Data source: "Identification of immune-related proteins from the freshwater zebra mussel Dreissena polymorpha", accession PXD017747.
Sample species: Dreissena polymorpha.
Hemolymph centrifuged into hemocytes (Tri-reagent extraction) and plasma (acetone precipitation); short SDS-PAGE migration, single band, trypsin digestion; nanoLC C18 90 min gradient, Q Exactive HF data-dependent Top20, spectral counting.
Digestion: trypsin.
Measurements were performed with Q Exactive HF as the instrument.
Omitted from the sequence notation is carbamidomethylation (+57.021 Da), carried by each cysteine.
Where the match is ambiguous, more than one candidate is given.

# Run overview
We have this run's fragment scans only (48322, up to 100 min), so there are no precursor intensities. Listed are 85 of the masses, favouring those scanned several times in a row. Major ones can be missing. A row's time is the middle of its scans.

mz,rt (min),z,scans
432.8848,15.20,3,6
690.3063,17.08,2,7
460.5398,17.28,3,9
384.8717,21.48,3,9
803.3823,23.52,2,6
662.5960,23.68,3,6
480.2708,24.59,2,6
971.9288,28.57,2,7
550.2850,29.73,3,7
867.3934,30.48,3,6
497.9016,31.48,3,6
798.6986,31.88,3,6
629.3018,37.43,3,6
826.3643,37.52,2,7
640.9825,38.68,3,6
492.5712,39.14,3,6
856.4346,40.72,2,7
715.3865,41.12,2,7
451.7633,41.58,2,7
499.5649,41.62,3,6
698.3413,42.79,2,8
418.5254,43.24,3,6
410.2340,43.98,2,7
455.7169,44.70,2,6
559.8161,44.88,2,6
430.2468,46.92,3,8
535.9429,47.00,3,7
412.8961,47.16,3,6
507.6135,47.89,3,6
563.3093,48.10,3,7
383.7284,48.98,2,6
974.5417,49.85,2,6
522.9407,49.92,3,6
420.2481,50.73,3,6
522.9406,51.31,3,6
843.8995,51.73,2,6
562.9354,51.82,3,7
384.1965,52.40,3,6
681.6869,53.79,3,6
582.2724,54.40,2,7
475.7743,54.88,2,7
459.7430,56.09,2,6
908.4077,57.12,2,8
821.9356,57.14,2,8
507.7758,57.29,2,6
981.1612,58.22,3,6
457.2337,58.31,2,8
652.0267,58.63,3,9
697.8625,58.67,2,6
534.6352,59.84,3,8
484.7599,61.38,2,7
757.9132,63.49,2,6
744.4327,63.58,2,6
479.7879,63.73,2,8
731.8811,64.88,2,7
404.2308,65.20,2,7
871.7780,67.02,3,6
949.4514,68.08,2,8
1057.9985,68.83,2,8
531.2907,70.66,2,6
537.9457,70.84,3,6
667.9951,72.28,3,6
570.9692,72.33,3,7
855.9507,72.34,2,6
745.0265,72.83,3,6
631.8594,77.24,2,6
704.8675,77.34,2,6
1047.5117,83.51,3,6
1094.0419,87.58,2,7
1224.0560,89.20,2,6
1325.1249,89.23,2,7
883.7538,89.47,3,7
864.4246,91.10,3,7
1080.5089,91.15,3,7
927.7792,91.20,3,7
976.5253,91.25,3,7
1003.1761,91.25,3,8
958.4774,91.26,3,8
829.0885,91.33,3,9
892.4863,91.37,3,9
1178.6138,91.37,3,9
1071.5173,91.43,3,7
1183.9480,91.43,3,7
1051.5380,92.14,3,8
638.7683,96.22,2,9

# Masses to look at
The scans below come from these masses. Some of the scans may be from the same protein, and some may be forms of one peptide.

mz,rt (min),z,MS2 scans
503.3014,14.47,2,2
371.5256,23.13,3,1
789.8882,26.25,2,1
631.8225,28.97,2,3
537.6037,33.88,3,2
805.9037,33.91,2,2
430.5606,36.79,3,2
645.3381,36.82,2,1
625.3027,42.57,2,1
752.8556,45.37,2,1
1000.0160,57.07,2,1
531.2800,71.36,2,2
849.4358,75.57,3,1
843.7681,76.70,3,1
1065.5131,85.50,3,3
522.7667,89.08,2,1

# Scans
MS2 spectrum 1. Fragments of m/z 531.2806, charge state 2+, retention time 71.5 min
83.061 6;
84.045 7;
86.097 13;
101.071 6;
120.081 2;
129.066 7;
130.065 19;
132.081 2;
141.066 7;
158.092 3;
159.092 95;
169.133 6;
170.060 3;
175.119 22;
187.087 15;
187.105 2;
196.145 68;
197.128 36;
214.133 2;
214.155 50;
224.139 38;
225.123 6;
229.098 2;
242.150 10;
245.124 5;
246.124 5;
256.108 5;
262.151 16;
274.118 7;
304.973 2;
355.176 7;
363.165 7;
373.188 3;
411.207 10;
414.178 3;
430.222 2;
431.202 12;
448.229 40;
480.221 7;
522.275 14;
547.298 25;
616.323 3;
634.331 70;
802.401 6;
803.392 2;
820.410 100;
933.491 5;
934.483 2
Labelled peaks: 175.119 y1 +R; 262.151 y2 +S; 448.229 y3 +W; 547.298 y4 +V; 634.331 y5 +S; 820.410 y6 +W; 933.491 y7 +L; 242.150 b2 +QL; 158.092 y1-NH3; 245.124 y2-NH3; 430.222 y3-H2O; 431.202 y3-NH3; 616.323 y5-H2O; 802.401 y6-H2O; 224.139 b2-H2O; 225.123 b2-NH3; 411.207 b3-NH3; 101.071 a1; 214.155 a2; 522.275 prec-H2O 2+; 246.124 internal WS-CO; 256.108 internal WS-H2O; 274.118 internal WS; 355.176 internal WSV-H2O; 373.188 internal WSV; 84.045 Q-NH3 immonium; 86.097 L/I immonium; 159.092 W immonium
Assignment: QLWSVWSR
ID confidence: 99%
From: Metalloendopeptidase (DPMN_149958, A0A9D4FCS7)

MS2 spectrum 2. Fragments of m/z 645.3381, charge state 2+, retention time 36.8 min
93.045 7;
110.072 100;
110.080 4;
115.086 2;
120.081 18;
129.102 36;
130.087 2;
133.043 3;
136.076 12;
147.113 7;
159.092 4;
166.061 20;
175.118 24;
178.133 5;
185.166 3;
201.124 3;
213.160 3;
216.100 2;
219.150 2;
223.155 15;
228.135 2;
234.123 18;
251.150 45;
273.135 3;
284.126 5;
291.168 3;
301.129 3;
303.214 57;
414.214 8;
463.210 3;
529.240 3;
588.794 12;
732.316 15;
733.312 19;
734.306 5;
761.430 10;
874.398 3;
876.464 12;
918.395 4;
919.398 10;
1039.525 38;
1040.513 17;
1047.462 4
Labelled peaks: 175.118 y1 +R; 303.214 y2 +K; 761.430 y6; 876.464 y7 +D; 1039.525 y8 +Y; 588.794 y9 2+ +H; 251.150 b2 +LH; 414.214 b3 +Y; 529.240 b4 +D; 223.155 a2; 185.166 internal VI-CO; 213.160 internal VI; 273.135 internal HY-CO; 301.129 internal HY; 110.072 H immonium; 136.076 Y immonium
Assignment: LHYDMVIDKR
ID confidence: 99%
From: Metalloendopeptidase (DPMN_149958, A0A9D4FCS7)

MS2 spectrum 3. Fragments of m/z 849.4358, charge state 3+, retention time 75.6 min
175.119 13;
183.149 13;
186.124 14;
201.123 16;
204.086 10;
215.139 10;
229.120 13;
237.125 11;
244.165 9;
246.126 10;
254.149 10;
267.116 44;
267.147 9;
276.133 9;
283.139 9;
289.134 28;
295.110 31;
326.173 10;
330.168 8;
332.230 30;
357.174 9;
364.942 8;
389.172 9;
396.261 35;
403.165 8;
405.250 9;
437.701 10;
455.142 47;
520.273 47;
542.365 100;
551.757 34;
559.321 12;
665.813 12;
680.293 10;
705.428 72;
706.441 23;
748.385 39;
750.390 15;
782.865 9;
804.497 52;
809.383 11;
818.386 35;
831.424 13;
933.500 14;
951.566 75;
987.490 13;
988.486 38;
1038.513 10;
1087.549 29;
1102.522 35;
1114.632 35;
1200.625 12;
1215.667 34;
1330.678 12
Labelled peaks: 332.230 y3 +GKK; 542.365 y5 +PI; 705.428 y6 +Y; 804.497 y7 +V; 951.566 y8 +F; 1114.632 y9 +Y; 1215.667 y10 +T; 933.500 y16 2+; 295.110 b2 +M(ox)F; 455.142 b3 +C; 680.293 b5 +KP; 389.172 b6 2+ +P; 437.701 b7 2+ +P; 987.490 b8 +I; 551.757 b9 2+ +D; 665.813 b11 2+ +LD; 1038.513 b9-CH4SO; 267.116 a2; 186.124 internal GK; 201.123 internal ID-CO; 229.120 internal ID; 289.134 internal CK; 326.173 internal PID; 330.168 internal LDT; 396.261 internal PIGK; 405.250 internal PPPI; 520.273 internal PPPID; 988.486 b8 M+1
Assignment: M(ox)FCKPPPIDLDTYFVYPIGKK at M+1
ID confidence: 99%
From: Metalloendopeptidase (DPMN_149958, A0A9D4FCS7)

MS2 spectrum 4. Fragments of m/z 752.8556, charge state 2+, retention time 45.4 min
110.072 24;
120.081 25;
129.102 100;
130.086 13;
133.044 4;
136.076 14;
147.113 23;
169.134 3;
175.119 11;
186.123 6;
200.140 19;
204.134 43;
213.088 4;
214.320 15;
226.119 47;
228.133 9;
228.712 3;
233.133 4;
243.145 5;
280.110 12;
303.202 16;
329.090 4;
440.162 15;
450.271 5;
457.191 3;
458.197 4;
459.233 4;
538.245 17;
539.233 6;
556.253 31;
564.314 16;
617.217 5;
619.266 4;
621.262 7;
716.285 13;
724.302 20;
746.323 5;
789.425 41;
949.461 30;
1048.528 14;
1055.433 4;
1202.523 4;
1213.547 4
Labelled peaks: 147.113 y1 +K; 204.134 y2 +G; 303.202 y3 +V; 450.271 y4 +F; 564.314 y6 +GG; 789.425 y8 +PQ; 949.461 y9 +C; 1048.528 y10 +V; 329.090 b3 +CAN(-nh3); 457.191 b4 +K; 556.253 b5 +V; 716.285 b6 +C; 1055.433 b10; 1202.523 b11 +F; 129.102 y1-H2O; 130.086 y1-NH3; 186.123 y2-H2O; 440.162 b4-NH3; 538.245 b5-H2O; 539.233 b5-NH3; 133.044 a1; 226.119 internal N(-nh3)K; 120.081 F immonium
Assignment: CAN(-nh3)KVCPQGGFVGK
ID confidence: 75%
From: Metalloendopeptidase (DPMN_149958, A0A9D4FCS7), if the peptide is right

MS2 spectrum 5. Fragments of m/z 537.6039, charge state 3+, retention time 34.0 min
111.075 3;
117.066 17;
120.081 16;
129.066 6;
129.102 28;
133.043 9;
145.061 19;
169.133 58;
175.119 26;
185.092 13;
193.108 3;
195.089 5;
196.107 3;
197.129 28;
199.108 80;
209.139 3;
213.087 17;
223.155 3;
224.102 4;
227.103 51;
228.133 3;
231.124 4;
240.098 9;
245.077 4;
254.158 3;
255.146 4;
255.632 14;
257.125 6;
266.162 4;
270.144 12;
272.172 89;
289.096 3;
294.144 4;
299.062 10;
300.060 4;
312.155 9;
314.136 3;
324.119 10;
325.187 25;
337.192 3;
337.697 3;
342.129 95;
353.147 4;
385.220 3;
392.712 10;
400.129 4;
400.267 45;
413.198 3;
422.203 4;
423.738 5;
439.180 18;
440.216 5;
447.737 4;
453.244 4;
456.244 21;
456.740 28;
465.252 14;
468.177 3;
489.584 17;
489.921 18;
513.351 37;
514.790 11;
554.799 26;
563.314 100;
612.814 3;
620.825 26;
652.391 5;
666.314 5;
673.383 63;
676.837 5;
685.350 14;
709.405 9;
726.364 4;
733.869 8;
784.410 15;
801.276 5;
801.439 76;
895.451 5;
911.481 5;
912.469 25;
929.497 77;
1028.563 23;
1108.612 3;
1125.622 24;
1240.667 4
Labelled peaks: 175.119 y1 +R; 272.172 y2 +P; 400.267 y3 +K; 513.351 y4 +I; 673.383 y5 +C; 337.192 y5 2+; 801.439 y6 +Q; 929.497 y7 +Q; 465.252 y7 2+; 1028.563 y8 +V; 514.790 y8 2+; 1125.622 y9 +P; 563.314 y9 2+; 620.825 y10 2+ +D; 685.350 y11 2+ +E; 733.869 y12 2+ +P; 489.584 y12 3+; 145.061 b2 +GS; 255.146 y2-NH3; 784.410 y6-NH3; 392.712 y6-NH3 2+; 912.469 y7-NH3; 456.740 y7-NH3 2+; 554.799 y9-NH3 2+; 676.837 y11-NH3 2+; 224.102 b3-H2O; 353.147 b4-H2O; 468.177 b5-H2O; 117.066 a2; 169.133 internal PV-CO; 185.092 internal SP; 197.129 internal PV; 199.108 internal PE-CO; 213.087 internal DP; 227.103 internal PE; 228.133 internal VQ; 245.077 internal ED; 257.125 internal QQ; 289.096 internal QC; 312.155 internal DPV; 314.136 internal SPE; 324.119 internal PED-H2O; 325.187 internal PVQ; 342.129 internal PED; 439.180 internal PEDP; 440.216 internal DPVQ; 453.244 internal PVQQ; 666.314 internal PEDPVQ; 726.364 internal PVQQCI; 133.043 C(cam) immonium; 489.921 y12 3+ M+1
Assignment: GSPEDPVQQCIKPR
ID confidence: 99%
From: Metalloendopeptidase (DPMN_149958, A0A9D4FCS7)

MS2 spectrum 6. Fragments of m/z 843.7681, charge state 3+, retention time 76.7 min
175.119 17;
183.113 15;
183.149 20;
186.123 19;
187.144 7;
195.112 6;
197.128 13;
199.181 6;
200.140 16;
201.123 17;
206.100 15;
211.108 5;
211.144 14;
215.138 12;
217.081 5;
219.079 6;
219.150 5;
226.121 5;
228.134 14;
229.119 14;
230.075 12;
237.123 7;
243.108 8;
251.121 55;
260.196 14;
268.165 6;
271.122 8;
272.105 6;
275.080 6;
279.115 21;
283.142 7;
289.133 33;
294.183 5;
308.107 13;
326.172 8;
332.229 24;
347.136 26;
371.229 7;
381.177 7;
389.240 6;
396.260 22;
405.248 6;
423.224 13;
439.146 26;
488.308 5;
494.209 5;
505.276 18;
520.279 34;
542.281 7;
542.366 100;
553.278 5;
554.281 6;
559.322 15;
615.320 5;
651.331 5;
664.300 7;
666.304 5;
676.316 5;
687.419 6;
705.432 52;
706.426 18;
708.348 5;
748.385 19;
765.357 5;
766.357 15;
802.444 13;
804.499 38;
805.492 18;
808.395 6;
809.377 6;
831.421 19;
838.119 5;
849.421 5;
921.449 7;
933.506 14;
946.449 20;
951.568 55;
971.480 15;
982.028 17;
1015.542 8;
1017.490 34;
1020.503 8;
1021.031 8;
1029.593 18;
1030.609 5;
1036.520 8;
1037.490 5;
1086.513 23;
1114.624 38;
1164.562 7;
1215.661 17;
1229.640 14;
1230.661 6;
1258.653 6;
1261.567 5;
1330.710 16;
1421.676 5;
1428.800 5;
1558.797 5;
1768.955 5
Labelled peaks: 332.229 y3 +GKK; 542.366 y5 +PI; 705.432 y6 +Y; 804.499 y7 +V; 951.568 y8 +F; 1114.624 y9 +Y; 1215.661 y10 +T; 1330.710 y11 +D; 1558.797 y13 +DL; 1768.955 y15 +PI; 933.506 y16 2+ +P; 982.028 y17 2+ +P; 279.115 b2 +MF; 439.146 b3 +C; 664.300 b5 +KP; 381.177 b6 2+ +P; 971.480 b8 +PI; 1086.513 b9 +D; 708.348 b12 2+ +LDT; 251.121 a2; 268.165 internal PIG; 326.172 internal PID; 396.260 internal PIGK; 405.248 internal PPPI; 423.224 internal PPID; 520.279 internal PPPID; 554.281 internal PIDLD; 651.331 internal PPIDLD
Assignment: MFCKPPPIDLDTYFVYPIGKK
ID confidence: 99%
From: Metalloendopeptidase (DPMN_149958, A0A9D4FCS7)
Likely co-fragmented peptide: M(ox)AQFSLNLNCGNFADNNDVELK, 3+, precursor 844.05. Ions: 219.079 b2; 260.196 y2; 347.136 b3; 389.240 y3; 488.308 y4; 494.209 b4; 831.421 y7; 921.449 b8; 946.449 y8; 1017.490 y9

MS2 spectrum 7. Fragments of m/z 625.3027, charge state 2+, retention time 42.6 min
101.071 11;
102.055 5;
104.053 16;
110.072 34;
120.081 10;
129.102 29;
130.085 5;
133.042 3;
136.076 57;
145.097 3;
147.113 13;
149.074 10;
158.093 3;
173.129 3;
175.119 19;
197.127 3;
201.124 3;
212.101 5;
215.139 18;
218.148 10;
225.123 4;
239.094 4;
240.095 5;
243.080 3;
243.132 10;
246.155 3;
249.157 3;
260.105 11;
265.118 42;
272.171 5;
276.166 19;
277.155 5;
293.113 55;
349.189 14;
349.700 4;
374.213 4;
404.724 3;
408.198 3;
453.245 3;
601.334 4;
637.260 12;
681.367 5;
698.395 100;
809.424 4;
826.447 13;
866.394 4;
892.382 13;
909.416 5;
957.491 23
Labelled peaks: 175.119 y1 +R; 246.155 y2 +A; 374.213 y3 +Q; 601.334 y5 +NL; 698.395 y6 +P; 349.700 y6 2+; 826.447 y7 +Q; 957.491 y8 +M; 293.113 b2 +YE; 158.093 y1-NH3; 681.367 y6-NH3; 809.424 y7-NH3; 265.118 a2; 212.101 internal PN; 260.105 internal MQ; 453.245 internal QPNL; 101.071 Q immonium; 102.055 E immonium; 104.053 M immonium; 136.076 Y immonium
Assignment: YEMQPNLQAR
ID confidence: 99%
From: Metalloendopeptidase (DPMN_149958, A0A9D4FCS7)

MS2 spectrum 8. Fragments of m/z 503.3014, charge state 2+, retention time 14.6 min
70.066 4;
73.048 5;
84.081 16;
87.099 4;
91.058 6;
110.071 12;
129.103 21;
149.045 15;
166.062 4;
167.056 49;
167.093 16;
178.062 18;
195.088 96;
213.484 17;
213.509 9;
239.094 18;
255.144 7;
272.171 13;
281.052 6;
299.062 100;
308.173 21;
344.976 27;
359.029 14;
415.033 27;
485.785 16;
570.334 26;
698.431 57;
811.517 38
Labelled peaks: 272.171 y2 +PR; 570.334 y5 +GQI; 698.431 y6 +K; 811.517 y7 +L; 195.088 b2 +GH; 308.173 b3 +L; 255.144 y2-NH3; 167.093 a2; 70.066 P immonium; 84.081 K-NH3 immonium; 110.071 H immonium
Assignment: GHLKGQIPR
ID confidence: 99%
From: Metalloendopeptidase (DPMN_149958, A0A9D4FCS7)

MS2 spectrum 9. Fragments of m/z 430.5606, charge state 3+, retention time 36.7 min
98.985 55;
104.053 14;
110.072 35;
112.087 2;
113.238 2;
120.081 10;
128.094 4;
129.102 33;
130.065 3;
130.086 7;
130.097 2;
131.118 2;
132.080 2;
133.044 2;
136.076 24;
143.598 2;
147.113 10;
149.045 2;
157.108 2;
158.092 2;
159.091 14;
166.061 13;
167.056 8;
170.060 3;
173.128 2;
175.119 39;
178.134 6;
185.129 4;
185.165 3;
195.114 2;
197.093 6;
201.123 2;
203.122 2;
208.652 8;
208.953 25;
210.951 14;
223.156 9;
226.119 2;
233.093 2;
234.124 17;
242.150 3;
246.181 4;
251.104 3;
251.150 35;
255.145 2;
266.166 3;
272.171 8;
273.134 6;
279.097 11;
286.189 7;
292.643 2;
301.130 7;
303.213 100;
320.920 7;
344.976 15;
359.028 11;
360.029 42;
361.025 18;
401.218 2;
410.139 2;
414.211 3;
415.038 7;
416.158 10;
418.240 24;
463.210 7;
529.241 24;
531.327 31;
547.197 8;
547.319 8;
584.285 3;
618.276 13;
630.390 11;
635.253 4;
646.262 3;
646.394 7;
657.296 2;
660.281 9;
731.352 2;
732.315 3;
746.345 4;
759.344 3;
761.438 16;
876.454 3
Same neutral mass as scan 2, in a different charge state and at about the same time. The peaks in common include scan 2's b2, b3, b4, y1, y2, y6 and y7.
Labelled peaks: 175.119 y1 +R; 303.213 y2 +K; 418.240 y3 +D; 531.327 y4 +I; 266.166 y4 2+; 630.390 y5 +V; 761.438 y6 +M; 876.454 y7 +D; 251.150 b2 +LH; 414.211 b3 +Y; 529.241 b4 +D; 660.281 b5 +M; 759.344 b6 +V; 157.108 y1-H2O; 158.092 y1-NH3; 286.189 y2-NH3; 143.598 y2-NH3 2+; 401.218 y3-NH3; 223.156 a2; 731.352 a6; 251.104 internal YD-CO; 273.134 internal HY-CO; 279.097 internal YD; 301.130 internal HY; 410.139 internal YDM; 416.158 internal HYD; 547.197 internal HYDM; 104.053 M immonium; 110.072 H immonium; 112.087 R-NH3 immonium; 136.076 Y immonium
Assignment: LHYDMVIDKR
ID confidence: 99%
From: Metalloendopeptidase (DPMN_149958, A0A9D4FCS7)

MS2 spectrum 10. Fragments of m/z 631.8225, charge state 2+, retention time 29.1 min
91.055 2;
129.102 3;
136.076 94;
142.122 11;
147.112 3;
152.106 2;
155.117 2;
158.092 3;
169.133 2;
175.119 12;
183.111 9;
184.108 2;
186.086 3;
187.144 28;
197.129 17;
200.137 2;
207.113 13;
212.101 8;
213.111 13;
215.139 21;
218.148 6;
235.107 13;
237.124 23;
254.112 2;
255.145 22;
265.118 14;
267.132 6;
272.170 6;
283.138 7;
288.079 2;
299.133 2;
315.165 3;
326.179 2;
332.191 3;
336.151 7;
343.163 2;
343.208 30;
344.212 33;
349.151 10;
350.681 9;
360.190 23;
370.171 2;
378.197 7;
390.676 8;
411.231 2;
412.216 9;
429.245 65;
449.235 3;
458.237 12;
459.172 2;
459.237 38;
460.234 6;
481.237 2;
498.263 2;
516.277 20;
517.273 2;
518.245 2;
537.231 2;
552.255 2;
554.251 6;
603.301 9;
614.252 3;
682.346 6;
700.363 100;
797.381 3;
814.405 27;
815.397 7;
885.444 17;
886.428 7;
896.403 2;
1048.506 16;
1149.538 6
Labelled peaks: 147.112 y1 +K; 218.148 y2 +A; 332.191 y3 +N; 429.245 y4 +P; 516.277 y5 +S; 603.301 y6 +S; 700.363 y7 +P; 350.681 y7 2+; 814.405 y8 +N; 885.444 y9 +A; 1048.506 y10 +Y; 1149.538 y11 +T; 215.139 b2 +IT; 378.197 b3 +Y; 449.235 b4 +A; 129.102 y1-H2O; 200.137 y2-H2O; 315.165 y3-NH3; 411.231 y4-H2O; 412.216 y4-NH3; 498.263 y5-H2O; 682.346 y7-H2O; 797.381 y8-NH3; 197.129 b2-H2O; 360.190 b3-H2O; 187.144 a2; 158.092 internal AN-CO; 184.108 internal NP-CO; 186.086 internal AN; 207.113 internal YA-CO; 212.101 internal NP; 235.107 internal YA; 237.124 internal TY-CO; 265.118 internal TY; 283.138 internal ANP; 299.133 internal NPS; 336.151 internal TYA; 349.151 internal YAN; 370.171 internal ANPS; 554.251 internal PSSPNA; 136.076 Y immonium
Assignment: ITYANPSSPNAK
ID confidence: 99%
From: Metalloendopeptidase (DPMN_149958, A0A9D4FCS7)

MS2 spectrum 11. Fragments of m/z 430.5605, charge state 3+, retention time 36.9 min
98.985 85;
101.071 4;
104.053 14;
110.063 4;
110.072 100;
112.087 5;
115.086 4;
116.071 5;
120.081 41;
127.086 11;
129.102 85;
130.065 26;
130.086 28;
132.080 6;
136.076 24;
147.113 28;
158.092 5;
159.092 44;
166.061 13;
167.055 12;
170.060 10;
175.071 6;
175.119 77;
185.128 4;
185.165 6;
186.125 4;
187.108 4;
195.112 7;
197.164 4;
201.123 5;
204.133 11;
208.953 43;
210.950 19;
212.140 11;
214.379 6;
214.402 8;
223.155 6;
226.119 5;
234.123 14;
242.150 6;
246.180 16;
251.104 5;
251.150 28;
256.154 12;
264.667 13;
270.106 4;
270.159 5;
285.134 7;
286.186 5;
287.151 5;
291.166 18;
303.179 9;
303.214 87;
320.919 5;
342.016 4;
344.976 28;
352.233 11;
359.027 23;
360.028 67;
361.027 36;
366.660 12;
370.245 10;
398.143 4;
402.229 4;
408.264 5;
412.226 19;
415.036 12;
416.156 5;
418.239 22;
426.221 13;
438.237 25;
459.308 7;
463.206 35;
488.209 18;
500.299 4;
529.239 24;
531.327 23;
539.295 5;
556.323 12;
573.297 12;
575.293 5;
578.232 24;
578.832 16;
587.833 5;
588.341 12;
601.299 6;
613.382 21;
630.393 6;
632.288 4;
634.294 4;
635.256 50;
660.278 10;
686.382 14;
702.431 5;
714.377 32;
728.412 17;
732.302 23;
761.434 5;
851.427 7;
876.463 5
The same precursor as scan 9 and at about the same time. Recurring here: scan 9's b5, y1, y2, y3, y4, y5, y6 and y7.
Labelled peaks: 175.119 y1 +R; 303.214 y2 +K; 418.239 y3 +D; 531.327 y4 +I; 630.393 y5 +V; 761.434 y6 +M; 876.463 y7 +D; 251.150 b2 +LH; 529.239 b4 +YD; 660.278 b5 +M; 158.092 y1-NH3; 286.186 y2-NH3; 223.155 a2; 632.288 a5; 416.156 internal HYD; 104.053 M immonium; 110.072 H immonium; 112.087 R-NH3 immonium; 136.076 Y immonium
Assignment: LHYDMVIDKR
ID confidence: 99%
From: Metalloendopeptidase (DPMN_149958, A0A9D4FCS7)

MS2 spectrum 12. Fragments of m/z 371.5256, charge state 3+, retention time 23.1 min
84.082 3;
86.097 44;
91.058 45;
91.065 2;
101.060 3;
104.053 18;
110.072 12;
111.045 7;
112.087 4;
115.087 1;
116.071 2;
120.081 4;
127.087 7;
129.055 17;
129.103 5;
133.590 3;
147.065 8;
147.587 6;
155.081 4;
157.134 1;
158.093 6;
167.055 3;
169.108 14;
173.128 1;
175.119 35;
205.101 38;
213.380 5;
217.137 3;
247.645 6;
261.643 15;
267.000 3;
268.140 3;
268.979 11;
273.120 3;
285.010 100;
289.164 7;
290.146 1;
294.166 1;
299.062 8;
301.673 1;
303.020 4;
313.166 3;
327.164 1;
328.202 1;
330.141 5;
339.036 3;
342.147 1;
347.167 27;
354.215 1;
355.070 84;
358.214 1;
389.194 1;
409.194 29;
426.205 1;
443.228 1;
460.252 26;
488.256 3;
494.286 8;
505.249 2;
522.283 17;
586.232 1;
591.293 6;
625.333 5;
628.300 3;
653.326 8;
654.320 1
Labelled peaks: 175.119 y1 +R; 290.146 y2 +D; 347.167 y3 +G; 460.252 y4 +L; 591.293 y5 +M; 488.256 y8 2+ +RDI; 294.166 b2 +HR; 147.587 b2 2+; 409.194 b3 +D; 205.101 b3 2+; 522.283 b4 +I; 261.643 b4 2+; 327.164 b5 2+ +M; 158.093 y1-NH3; 273.120 y2-NH3; 330.141 y3-NH3; 443.228 y4-NH3; 505.249 b4-NH3; 494.286 a4; 358.214 internal IML; 86.097 L/I immonium; 104.053 M immonium; 110.072 H immonium; 112.087 R-NH3 immonium
Assignment: HRDIMLGDR
ID confidence: 99%
From: Metalloendopeptidase (DPMN_149958, A0A9D4FCS7)

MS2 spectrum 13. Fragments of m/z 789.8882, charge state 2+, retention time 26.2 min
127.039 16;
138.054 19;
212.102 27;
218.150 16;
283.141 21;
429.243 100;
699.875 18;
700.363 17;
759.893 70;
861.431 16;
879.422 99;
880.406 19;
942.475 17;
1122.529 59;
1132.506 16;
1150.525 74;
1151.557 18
Compared with scan 10, this peptide measures about 316.13 Da heavier. Shared peaks include that scan's y2, y4 and y7.
Labelled peaks: 218.150 y2 +AK; 429.243 y4 +PN; 700.363 y7 +PSS; 879.422 b7; 1150.525 b10 +PSS; 1132.506 b10-H2O; 1122.529 a10; 212.102 internal NP; 283.141 internal ANP
Assignment: CRITYANPSSPNAK
ID confidence: 60%
From: Metalloendopeptidase (DPMN_149958, A0A9D4FCS7), if the peptide is right

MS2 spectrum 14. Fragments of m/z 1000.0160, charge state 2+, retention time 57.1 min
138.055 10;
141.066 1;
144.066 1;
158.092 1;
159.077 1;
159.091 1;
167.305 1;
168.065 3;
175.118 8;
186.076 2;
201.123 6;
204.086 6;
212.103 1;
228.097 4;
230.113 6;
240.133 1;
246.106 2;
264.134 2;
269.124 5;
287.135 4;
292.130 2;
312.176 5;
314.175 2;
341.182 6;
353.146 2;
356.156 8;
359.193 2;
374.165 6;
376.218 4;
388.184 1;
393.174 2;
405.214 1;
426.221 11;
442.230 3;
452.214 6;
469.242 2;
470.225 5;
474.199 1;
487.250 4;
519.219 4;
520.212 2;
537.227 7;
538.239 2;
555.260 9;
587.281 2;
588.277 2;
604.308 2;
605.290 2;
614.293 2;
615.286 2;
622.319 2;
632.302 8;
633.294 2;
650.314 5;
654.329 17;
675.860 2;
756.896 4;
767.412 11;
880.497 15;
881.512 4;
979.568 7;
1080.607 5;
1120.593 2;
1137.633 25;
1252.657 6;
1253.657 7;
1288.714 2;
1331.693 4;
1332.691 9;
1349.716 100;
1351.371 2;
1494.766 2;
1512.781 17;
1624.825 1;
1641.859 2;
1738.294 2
Labelled peaks: 175.118 y1 +R; 312.176 y2 +H; 426.221 y3 +N; 555.260 y4 +E; 654.329 y5 +V; 767.412 y6 +I; 880.497 y7 +L; 979.568 y8 +V; 1080.607 y9 +T; 1137.633 y10 +G; 1252.657 y11 +D; 1349.716 y12 +P; 1512.781 y13 +Y; 756.896 y13 2+; 201.123 b2 +LS; 359.193 b4 +GT; 487.250 b5 +Q; 650.314 b6 +Y; 158.092 y1-NH3; 538.239 y4-NH3; 1120.593 y10-NH3; 1331.693 y12-H2O; 1332.691 y12-NH3; 1494.766 y13-H2O; 240.133 b3-H2O; 341.182 b4-H2O; 469.242 b5-H2O; 470.225 b5-NH3; 632.302 b6-H2O; 633.294 b6-NH3; 622.319 a6; 141.066 internal GT-H2O; 159.077 internal GT; 212.103 internal TQ-H2O; 228.097 internal SGT-H2O; 230.113 internal TQ; 246.106 internal SGT; 264.134 internal QY-CO; 269.124 internal GTQ-H2O; 287.135 internal GTQ; 292.130 internal QY; 374.165 internal SGTQ; 393.174 internal TQY; 1253.657 y11 M+1
Assignment: LSGTQYPDGTVLIVENHR
ID confidence: 99%
From: Metalloendopeptidase (DPMN_149958, A0A9D4FCS7)

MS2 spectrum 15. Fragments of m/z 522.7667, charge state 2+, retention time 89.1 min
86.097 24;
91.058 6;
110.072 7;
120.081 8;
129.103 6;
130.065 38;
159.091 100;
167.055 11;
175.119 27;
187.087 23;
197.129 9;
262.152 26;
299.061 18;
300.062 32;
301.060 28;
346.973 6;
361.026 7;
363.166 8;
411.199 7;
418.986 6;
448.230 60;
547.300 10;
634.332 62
Relative to scan 1, this peptide measures about 17.03 Da lighter. Shared peaks include scan 1's y1, y2, y3, y4 and y5.
Labelled peaks: 175.119 y1 +R; 262.152 y2 +S; 448.230 y3 +W; 547.300 y4 +V; 634.332 y5 +S; 411.199 b3 +(pyro)-QLW; 197.129 a2; 86.097 L/I immonium; 159.091 W immonium
Assignment: (pyro)-QLWSVWSR
ID confidence: 99%
From: Metalloendopeptidase (DPMN_149958, A0A9D4FCS7)

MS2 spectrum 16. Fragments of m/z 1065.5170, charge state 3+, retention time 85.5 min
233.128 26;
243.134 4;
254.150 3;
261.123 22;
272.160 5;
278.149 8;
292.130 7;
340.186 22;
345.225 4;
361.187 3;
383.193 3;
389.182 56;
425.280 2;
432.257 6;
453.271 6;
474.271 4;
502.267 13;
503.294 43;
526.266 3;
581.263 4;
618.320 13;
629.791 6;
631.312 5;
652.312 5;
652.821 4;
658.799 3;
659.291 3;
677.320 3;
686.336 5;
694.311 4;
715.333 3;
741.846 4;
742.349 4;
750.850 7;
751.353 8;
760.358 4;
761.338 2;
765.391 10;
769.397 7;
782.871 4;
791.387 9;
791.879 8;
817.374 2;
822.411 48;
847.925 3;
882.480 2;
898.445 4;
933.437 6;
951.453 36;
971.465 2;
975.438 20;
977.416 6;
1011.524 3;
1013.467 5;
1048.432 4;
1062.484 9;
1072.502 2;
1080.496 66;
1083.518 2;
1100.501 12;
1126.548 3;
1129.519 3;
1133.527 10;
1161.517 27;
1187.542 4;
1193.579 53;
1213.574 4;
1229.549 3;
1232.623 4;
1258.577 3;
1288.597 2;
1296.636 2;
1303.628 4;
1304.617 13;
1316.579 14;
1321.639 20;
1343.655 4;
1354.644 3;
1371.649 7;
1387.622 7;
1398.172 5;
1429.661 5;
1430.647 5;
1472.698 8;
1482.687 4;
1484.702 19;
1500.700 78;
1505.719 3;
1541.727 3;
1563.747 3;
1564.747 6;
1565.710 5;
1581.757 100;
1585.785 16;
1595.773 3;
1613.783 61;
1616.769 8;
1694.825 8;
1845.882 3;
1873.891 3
Labelled peaks: 345.225 y3 +GIR; 432.257 y4 +S; 503.294 y5 +A; 618.320 y6 +D; 765.391 y7 +F; 822.411 y8 +G; 951.453 y9 +E; 1080.496 y10 +E; 1193.579 y11 +I; 1321.639 y12 +Q; 1484.702 y13 +Y; 1581.757 y14 +P; 791.387 y14 2+; 1694.825 y15 +I; 847.925 y15 2+; 1296.636 y22 2+; 1505.719 y26 2+; 272.160 b3 +IAS; 975.438 b9; 1161.517 b10 +W; 581.263 b10 2+; 1258.577 b11 +P; 629.791 b11 2+; 1371.649 b12 +L; 686.336 b12 2+; 1500.700 b13 +E; 750.850 b13 2+; 1613.783 b14 +I; 1873.891 b16 +PY; 933.437 y9-H2O; 1062.484 y10-H2O; 1303.628 y12-H2O; 1304.617 y12-NH3; 652.312 y12-H2O 2+; 1563.747 y14-H2O; 782.871 y14-NH3 2+; 254.150 b3-H2O; 677.320 b12-H2O 2+; 1482.687 b13-H2O; 741.846 b13-H2O 2+; 1595.773 b14-H2O; 1133.527 a10; 1343.655 a12; 1472.698 a13; 1585.785 a14; 233.128 internal PY-CO; 243.134 internal LE; 261.123 internal PY; 292.130 internal YQ; 340.186 internal PLE; 389.182 internal PYQ; 453.271 internal PLEI; 502.267 internal IPYQ; 526.266 internal WPLE; 631.312 internal PYQIE; 742.349 b13-H2O 2+ M+1; 751.353 b13 2+ M+1
Assignment: IASESDESRWPLEIPYQIEEGFDASGIR
ID confidence: 99%
From: Metalloendopeptidase (DPMN_149958, A0A9D4FCS7)

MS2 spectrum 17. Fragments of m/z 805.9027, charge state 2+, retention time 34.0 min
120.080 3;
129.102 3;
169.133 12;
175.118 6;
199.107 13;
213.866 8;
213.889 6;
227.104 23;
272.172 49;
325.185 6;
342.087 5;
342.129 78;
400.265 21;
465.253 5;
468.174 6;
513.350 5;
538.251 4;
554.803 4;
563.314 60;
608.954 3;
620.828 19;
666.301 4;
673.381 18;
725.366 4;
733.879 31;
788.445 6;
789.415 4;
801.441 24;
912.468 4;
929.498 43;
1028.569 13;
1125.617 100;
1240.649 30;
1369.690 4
The same neutral mass as scan 5, at another charge and at about the same time. Shared peaks include scan 5's y6, y7, y7 2+, y8, y9, y9 2+, y10 2+ and y12 2+.
Labelled peaks: 175.118 y1 +R; 272.172 y2 +P; 400.265 y3 +K; 513.350 y4 +I; 673.381 y5 +C; 801.441 y6 +Q; 929.498 y7 +Q; 465.253 y7 2+; 1028.569 y8 +V; 1125.617 y9 +P; 563.314 y9 2+; 1240.649 y10 +D; 620.828 y10 2+; 1369.690 y11 +E; 733.879 y12 2+ +P; 912.468 y7-NH3; 554.803 y9-NH3 2+; 725.366 y12-NH3 2+; 468.174 b5-H2O; 199.107 internal PE-CO; 227.104 internal PE; 325.185 internal PVQ; 342.129 internal PED; 538.251 internal PEDPV
Assignment: GSPEDPVQQCIKPR
ID confidence: 99%
From: Metalloendopeptidase (DPMN_149958, A0A9D4FCS7)

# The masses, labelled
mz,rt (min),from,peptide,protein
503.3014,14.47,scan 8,GHLKGQIPR,Metalloendopeptidase (A0A9D4FCS7)
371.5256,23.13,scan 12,HRDIMLGDR,Metalloendopeptidase (A0A9D4FCS7)
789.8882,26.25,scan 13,CRITYANPSSPNAK (uncertain),"Metalloendopeptidase (A0A9D4FCS7), if the peptide is right"
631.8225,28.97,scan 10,ITYANPSSPNAK,Metalloendopeptidase (A0A9D4FCS7)
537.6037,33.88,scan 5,GSPEDPVQQCIKPR,Metalloendopeptidase (A0A9D4FCS7)
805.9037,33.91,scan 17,GSPEDPVQQCIKPR,Metalloendopeptidase (A0A9D4FCS7)
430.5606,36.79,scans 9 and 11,LHYDMVIDKR,Metalloendopeptidase (A0A9D4FCS7)
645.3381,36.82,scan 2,LHYDMVIDKR,Metalloendopeptidase (A0A9D4FCS7)
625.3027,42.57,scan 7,YEMQPNLQAR,Metalloendopeptidase (A0A9D4FCS7)
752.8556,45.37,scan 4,CAN(-nh3)KVCPQGGFVGK (uncertain),"Metalloendopeptidase (A0A9D4FCS7), if the peptide is right"
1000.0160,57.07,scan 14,LSGTQYPDGTVLIVENHR,Metalloendopeptidase (A0A9D4FCS7)
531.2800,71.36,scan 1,QLWSVWSR,Metalloendopeptidase (A0A9D4FCS7)
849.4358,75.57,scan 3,M(ox)FCKPPPIDLDTYFVYPIGKK at M+1,Metalloendopeptidase (A0A9D4FCS7)
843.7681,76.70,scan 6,MFCKPPPIDLDTYFVYPIGKK,Metalloendopeptidase (A0A9D4FCS7)
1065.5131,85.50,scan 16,IASESDESRWPLEIPYQIEEGFDASGIR,Metalloendopeptidase (A0A9D4FCS7)
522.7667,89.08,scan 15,(pyro)-QLWSVWSR,Metalloendopeptidase (A0A9D4FCS7)

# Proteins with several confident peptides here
- Scans 1, 2, 3, 5, 6, 7, 8, 9, 10, 11, 12, 14, 15, 16 and 17: 10 peptides of Metalloendopeptidase (DPMN_149958, A0A9D4FCS7). These scans cover residues 642-650, 813-822, 855-882, 1073-1107, 1113-1130, 1345-1353, 1386-1395, 1604-1615 and 1622-1629 of its 1632 residues. Scans 4 and 13 may belong here too.